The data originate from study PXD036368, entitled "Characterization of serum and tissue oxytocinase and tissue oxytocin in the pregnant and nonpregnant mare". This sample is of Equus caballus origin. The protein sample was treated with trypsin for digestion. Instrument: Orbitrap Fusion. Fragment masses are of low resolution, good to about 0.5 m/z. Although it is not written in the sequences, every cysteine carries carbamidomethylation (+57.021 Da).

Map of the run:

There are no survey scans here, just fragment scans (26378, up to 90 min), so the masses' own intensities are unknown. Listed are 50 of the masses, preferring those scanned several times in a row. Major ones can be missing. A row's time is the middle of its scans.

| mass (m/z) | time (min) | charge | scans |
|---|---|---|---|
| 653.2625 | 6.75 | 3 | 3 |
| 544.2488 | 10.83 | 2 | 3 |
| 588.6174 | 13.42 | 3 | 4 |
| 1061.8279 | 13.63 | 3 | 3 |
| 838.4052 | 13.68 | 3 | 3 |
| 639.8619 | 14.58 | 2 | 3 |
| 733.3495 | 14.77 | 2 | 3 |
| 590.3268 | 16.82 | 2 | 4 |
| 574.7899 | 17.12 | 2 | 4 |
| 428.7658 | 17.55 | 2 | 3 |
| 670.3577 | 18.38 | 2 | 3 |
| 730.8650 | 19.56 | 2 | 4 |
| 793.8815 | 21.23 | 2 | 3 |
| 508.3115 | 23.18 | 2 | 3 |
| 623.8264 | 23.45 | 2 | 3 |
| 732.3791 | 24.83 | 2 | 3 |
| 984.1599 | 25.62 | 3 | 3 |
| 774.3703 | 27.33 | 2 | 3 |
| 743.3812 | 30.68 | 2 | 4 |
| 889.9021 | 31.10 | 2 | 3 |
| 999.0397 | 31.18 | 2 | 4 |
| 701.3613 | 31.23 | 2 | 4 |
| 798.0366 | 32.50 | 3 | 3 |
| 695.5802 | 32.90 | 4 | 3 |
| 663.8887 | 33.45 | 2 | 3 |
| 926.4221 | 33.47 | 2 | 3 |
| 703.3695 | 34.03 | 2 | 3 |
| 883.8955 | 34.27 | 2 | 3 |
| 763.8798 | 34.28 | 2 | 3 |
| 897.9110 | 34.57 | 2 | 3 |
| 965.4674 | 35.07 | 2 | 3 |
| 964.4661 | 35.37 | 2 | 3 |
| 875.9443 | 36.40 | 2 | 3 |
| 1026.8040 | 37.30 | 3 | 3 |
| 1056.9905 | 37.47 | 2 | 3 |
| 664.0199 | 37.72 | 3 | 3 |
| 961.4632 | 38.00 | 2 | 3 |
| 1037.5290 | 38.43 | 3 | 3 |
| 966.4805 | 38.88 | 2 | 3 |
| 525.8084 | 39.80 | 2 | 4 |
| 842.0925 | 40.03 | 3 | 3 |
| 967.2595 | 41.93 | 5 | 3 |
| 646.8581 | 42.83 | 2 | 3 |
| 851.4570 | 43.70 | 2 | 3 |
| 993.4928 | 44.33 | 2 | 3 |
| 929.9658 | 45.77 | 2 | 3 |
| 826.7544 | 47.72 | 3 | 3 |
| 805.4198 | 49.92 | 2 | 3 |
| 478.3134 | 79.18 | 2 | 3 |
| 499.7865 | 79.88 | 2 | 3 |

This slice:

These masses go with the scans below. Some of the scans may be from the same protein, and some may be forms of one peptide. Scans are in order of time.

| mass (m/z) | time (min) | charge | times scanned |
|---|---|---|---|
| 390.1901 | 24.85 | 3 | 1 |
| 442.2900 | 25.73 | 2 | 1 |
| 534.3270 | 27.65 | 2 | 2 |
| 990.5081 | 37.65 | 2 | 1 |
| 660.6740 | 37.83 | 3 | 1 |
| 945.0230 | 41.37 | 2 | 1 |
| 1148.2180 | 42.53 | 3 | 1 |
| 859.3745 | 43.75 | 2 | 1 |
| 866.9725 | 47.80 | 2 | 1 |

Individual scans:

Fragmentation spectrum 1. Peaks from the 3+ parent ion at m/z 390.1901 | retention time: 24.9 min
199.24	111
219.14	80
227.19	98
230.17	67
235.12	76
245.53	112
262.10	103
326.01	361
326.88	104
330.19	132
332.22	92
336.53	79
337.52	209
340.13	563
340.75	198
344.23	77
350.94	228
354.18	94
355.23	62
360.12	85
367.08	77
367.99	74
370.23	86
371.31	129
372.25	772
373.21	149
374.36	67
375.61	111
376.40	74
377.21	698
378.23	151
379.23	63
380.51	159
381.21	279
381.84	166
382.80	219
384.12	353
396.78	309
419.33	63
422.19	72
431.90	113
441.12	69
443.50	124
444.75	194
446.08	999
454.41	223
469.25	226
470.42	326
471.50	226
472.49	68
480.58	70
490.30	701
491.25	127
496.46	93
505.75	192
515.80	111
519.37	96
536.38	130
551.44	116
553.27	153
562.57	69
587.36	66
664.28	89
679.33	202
Candidate: KWGFCLDSR
How sure: near certain
From: 3 beta-hydroxysteroid dehydrogenase/Delta 5-->4-isomerase (HSD3B, O46516)
Peaks accounted for:
ion	m/z
b3	372.25
y4	490.30
y3	377.21
b5^2	340.13
y5^2	326.01
precursor-H2O^3	384.12
b6^2	396.78
b7^2	454.41
b5	679.33
y3 isotope	378.23
b3 isotope	373.21
y4 isotope	491.25
y2	262.10
b4	519.37
b3-H2O	354.18
a3	344.23

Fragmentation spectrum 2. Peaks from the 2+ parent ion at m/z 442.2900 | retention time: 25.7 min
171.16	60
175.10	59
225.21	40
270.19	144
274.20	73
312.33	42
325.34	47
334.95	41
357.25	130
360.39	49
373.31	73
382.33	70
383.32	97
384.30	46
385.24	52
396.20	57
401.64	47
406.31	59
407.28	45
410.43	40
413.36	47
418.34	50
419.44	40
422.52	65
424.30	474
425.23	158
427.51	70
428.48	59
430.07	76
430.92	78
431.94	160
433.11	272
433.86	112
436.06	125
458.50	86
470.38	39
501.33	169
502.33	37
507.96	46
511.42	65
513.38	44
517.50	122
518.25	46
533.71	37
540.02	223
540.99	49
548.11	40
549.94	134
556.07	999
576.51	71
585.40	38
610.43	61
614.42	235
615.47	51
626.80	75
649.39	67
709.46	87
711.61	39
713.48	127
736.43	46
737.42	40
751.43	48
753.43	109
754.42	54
Candidate: GLVLQVVR
How sure: near certain
From: Neuropilin (NRP2, F6RB67)
Peaks accounted for:
ion	m/z
precursor-H2O^2	433.11
y5	614.42
y4	501.33
b3	270.19
y6^2	357.25
y6	713.48
b4	383.32
b7	709.46
y3	373.31
y2	274.20
b5	511.42
b6	610.43
b2	171.16
y1	175.10
y5 isotope	615.47
y4 isotope	502.33

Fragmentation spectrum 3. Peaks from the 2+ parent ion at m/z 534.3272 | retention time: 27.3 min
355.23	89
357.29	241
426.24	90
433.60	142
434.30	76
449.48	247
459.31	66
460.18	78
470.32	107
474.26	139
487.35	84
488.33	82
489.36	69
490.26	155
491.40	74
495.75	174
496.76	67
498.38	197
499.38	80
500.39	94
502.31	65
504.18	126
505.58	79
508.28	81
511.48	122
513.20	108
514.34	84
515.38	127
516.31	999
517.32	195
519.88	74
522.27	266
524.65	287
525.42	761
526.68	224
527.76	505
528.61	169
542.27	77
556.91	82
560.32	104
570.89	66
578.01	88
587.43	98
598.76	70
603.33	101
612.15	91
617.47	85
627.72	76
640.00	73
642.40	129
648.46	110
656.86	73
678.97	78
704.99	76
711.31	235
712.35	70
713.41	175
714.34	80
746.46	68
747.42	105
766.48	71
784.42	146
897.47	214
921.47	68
Candidate: AVLAAN[+0.9840]GLPLK
How sure: very likely
From: 3 beta-hydroxysteroid dehydrogenase/Delta 5-->4-isomerase (HSD3B, O46516)
Peaks accounted for:
ion	m/z
precursor-H2O^2	525.42
y9^2	449.48
y3	357.29
b8	711.31
y9	897.47
y7	713.41
y8	784.42
y6	642.40
y4	470.32
b5	426.24
b4	355.23
y7 isotope	714.34
y8-H2O	766.48
b8 isotope	712.35
b10	921.47

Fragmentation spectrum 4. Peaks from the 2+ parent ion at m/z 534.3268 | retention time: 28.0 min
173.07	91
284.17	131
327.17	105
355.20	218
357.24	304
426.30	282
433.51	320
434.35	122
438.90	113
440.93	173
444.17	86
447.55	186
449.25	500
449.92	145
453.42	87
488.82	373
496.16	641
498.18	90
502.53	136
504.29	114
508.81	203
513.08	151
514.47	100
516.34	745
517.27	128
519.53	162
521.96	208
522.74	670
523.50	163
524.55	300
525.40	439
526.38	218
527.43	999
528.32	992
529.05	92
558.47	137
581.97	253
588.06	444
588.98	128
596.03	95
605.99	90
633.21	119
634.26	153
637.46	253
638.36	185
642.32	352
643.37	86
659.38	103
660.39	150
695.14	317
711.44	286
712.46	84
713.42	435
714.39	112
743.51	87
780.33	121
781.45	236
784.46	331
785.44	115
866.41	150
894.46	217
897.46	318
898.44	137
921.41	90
The same precursor as scan 3. Shared peaks include scan 3's b5, b8, y3, y6, y7, y8, y9 and y9^2.
Candidate: AVLAAN[+0.9840]GLPLK
How sure: very likely
From: 3 beta-hydroxysteroid dehydrogenase/Delta 5-->4-isomerase (HSD3B, O46516)
Peaks accounted for:
ion	m/z
y5	527.43
y9^2	449.25
precursor-H2O^2	525.40
y7	713.42
y6	642.32
y8	784.46
y9	897.46
y3	357.24
b8	711.44
b5	426.30
b4	355.20
y9 isotope	898.44
b3	284.17
y8 isotope	785.44
y7 isotope	714.39
a4	327.17
y6 isotope	643.37
b8 isotope	712.46

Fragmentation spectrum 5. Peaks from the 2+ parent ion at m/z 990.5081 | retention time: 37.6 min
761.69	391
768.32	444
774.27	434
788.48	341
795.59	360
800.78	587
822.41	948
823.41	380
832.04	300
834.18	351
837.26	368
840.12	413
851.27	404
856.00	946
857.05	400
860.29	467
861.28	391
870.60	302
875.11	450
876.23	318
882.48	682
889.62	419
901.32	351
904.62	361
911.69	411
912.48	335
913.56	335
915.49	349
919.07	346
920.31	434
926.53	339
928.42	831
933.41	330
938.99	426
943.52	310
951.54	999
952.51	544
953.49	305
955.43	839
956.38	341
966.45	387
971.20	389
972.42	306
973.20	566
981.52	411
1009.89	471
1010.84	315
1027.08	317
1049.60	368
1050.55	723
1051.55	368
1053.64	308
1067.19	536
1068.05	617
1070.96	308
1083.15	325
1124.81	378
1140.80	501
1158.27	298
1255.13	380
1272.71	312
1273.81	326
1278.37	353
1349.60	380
Candidate: TTEWIDALVEPHQEALK
How sure: very likely
From: 3 beta-hydroxysteroid dehydrogenase/Delta 5-->4-isomerase (HSD3B, O46516)
Peaks accounted for:
ion	m/z
y8	951.54
y7	822.41
y9	1050.55
y8 isotope	952.51
precursor-H2O^2	981.52
y7 isotope	823.41
y12	1349.60
y9 isotope	1051.55
b10	1158.27

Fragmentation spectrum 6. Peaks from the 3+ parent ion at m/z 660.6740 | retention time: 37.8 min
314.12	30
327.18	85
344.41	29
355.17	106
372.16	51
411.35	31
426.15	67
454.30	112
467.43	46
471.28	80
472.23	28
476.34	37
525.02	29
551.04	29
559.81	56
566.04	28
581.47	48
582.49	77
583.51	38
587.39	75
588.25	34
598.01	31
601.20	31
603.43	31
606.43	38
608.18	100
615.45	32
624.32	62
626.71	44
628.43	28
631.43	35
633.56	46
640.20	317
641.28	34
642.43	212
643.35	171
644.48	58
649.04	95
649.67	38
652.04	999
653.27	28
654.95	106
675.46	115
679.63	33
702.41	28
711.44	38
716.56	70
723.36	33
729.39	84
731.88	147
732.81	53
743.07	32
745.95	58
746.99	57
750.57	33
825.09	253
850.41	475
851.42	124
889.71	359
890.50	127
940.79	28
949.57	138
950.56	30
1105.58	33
Candidate: TTEWIDALVEPHQEALK
How sure: near certain
From: 3 beta-hydroxysteroid dehydrogenase/Delta 5-->4-isomerase (HSD3B, O46516)
Peaks accounted for:
ion	m/z
y15^2	889.71
y14^2	825.09
y13^2	731.88
y12^2	675.46
precursor-H2O^3	654.95
y10^2	582.49
y8^2	476.34
b5	631.43

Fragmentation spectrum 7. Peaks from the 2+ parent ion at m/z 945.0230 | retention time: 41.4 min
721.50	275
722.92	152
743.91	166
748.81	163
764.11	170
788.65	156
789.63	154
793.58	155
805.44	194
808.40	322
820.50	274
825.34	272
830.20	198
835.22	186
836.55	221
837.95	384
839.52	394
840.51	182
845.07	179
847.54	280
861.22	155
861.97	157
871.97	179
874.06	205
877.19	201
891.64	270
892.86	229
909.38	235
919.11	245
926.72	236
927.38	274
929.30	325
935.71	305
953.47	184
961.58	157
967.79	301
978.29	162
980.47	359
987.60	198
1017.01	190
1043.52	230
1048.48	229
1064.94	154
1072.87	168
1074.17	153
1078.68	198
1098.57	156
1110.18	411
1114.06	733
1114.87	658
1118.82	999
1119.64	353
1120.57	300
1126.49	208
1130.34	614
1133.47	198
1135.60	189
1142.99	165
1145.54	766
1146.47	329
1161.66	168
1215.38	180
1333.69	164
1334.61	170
Candidate: LTVLEGDILDEQFLKR
How sure: very likely
From: 3 beta-hydroxysteroid dehydrogenase/Delta 5-->4-isomerase (HSD3B, O46516)
Peaks accounted for:
ion	m/z
y14^2	837.95
y6	820.50
y8	1048.48
y11 isotope	1334.61
y9	1161.66
y11	1333.69
y13^2	788.65

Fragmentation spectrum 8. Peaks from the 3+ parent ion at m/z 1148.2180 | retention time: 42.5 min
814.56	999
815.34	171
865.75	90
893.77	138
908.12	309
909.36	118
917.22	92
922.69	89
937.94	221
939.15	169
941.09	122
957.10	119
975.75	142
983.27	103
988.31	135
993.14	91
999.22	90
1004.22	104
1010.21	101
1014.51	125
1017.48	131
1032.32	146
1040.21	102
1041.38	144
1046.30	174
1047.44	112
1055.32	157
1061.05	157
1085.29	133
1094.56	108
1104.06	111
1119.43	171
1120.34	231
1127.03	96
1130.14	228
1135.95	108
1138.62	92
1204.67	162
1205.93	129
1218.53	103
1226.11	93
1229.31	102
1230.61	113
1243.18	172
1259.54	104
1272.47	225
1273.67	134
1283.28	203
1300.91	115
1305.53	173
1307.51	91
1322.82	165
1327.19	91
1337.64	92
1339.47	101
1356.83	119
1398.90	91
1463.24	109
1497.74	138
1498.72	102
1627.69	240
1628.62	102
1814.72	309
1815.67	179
Candidate: KAPSIQGQFYYISDDTPPQSYDDLTYTLSK picked at isotope +1
How sure: very likely
From: 3 beta-hydroxysteroid dehydrogenase/Delta 5-->4-isomerase (HSD3B, O46516)
Peaks accounted for:
ion	m/z
y14^2	814.56
b16^2	908.12
b16	1814.72
y14	1627.69
b10	1120.34
b16 isotope	1815.67
y11	1305.53
y9	1055.32
b26^2	1497.74
y10	1218.53
y14 isotope	1628.62

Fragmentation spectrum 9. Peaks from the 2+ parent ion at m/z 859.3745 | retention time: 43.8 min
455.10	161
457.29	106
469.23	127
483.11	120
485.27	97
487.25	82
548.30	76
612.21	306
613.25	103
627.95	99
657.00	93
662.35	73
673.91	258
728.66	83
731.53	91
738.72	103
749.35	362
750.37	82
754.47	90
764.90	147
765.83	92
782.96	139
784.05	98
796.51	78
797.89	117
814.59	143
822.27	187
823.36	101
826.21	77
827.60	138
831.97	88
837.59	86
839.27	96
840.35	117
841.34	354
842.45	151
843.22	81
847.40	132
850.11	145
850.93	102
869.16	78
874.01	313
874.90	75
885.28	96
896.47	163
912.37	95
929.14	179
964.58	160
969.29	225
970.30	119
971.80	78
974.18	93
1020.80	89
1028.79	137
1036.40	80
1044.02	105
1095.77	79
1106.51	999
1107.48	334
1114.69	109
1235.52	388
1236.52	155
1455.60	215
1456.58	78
Candidate: DM[+15.9949]GYEPLFSWEEAK
How sure: very likely
From: 3 beta-hydroxysteroid dehydrogenase/Delta 5-->4-isomerase (HSD3B, O46516)
Peaks accounted for:
ion	m/z
y9	1106.51
y10	1235.52
y6	749.35
y9 isotope	1107.48
b5	612.21
b8	969.29
y12	1455.60
b7	822.27
y7	896.47
a4	455.10
y10 isotope	1236.52
b4	483.11
b8 isotope	970.30
b5 isotope	613.25
b7 isotope	823.36
y6 isotope	750.37
y12 isotope	1456.58
y5	662.35

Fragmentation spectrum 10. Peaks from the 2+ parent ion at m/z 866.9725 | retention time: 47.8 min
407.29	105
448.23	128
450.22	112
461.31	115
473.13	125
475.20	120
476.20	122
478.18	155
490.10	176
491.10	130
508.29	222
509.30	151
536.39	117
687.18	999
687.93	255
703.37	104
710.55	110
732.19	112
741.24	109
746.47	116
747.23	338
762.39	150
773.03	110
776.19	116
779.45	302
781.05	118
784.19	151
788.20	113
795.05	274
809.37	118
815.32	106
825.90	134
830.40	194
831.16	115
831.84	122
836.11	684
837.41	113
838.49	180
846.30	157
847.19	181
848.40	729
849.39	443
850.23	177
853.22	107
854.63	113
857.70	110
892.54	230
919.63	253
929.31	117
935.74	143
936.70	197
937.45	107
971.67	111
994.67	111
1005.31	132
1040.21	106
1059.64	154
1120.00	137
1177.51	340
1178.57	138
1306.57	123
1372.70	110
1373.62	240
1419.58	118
Candidate: LTVLEGDILDEQFLK
How sure: very likely
From: 3 beta-hydroxysteroid dehydrogenase/Delta 5-->4-isomerase (HSD3B, O46516)
Peaks accounted for:
ion	m/z
y10	1177.51
y6	779.45
y7	892.54
b9-H2O	936.70
y6-NH3	762.39
y10 isotope	1178.57
y11	1306.57
y12	1419.58
y12^2 or b7-H2O	710.55
y3	407.29

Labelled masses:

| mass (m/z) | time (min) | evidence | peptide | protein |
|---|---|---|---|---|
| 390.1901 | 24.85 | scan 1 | KWGFCLDSR | HSD3B |
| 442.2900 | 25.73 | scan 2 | GLVLQVVR | NRP2 |
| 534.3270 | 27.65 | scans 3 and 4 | AVLAAN[+0.9840]GLPLK | HSD3B |
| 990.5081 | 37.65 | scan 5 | TTEWIDALVEPHQEALK | HSD3B |
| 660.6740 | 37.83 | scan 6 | TTEWIDALVEPHQEALK | HSD3B |
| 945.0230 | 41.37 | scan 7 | LTVLEGDILDEQFLKR | HSD3B |
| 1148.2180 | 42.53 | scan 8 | KAPSIQGQFYYISDDTPPQSYDDLTYTLSK picked at isotope +1 | HSD3B |
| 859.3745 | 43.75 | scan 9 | DM[+15.9949]GYEPLFSWEEAK | HSD3B |
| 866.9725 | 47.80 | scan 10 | LTVLEGDILDEQFLK | HSD3B |

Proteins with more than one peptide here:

- Scans 1, 3, 4, 5, 6, 7, 8, 9 and 10: 7 peptides of 3 beta-hydroxysteroid dehydrogenase/Delta 5-->4-isomerase (HSD3B, O46516). These scans cover residues 56-71, 165-175, 245-283, 337-350 and 353-369 of its 373 residues.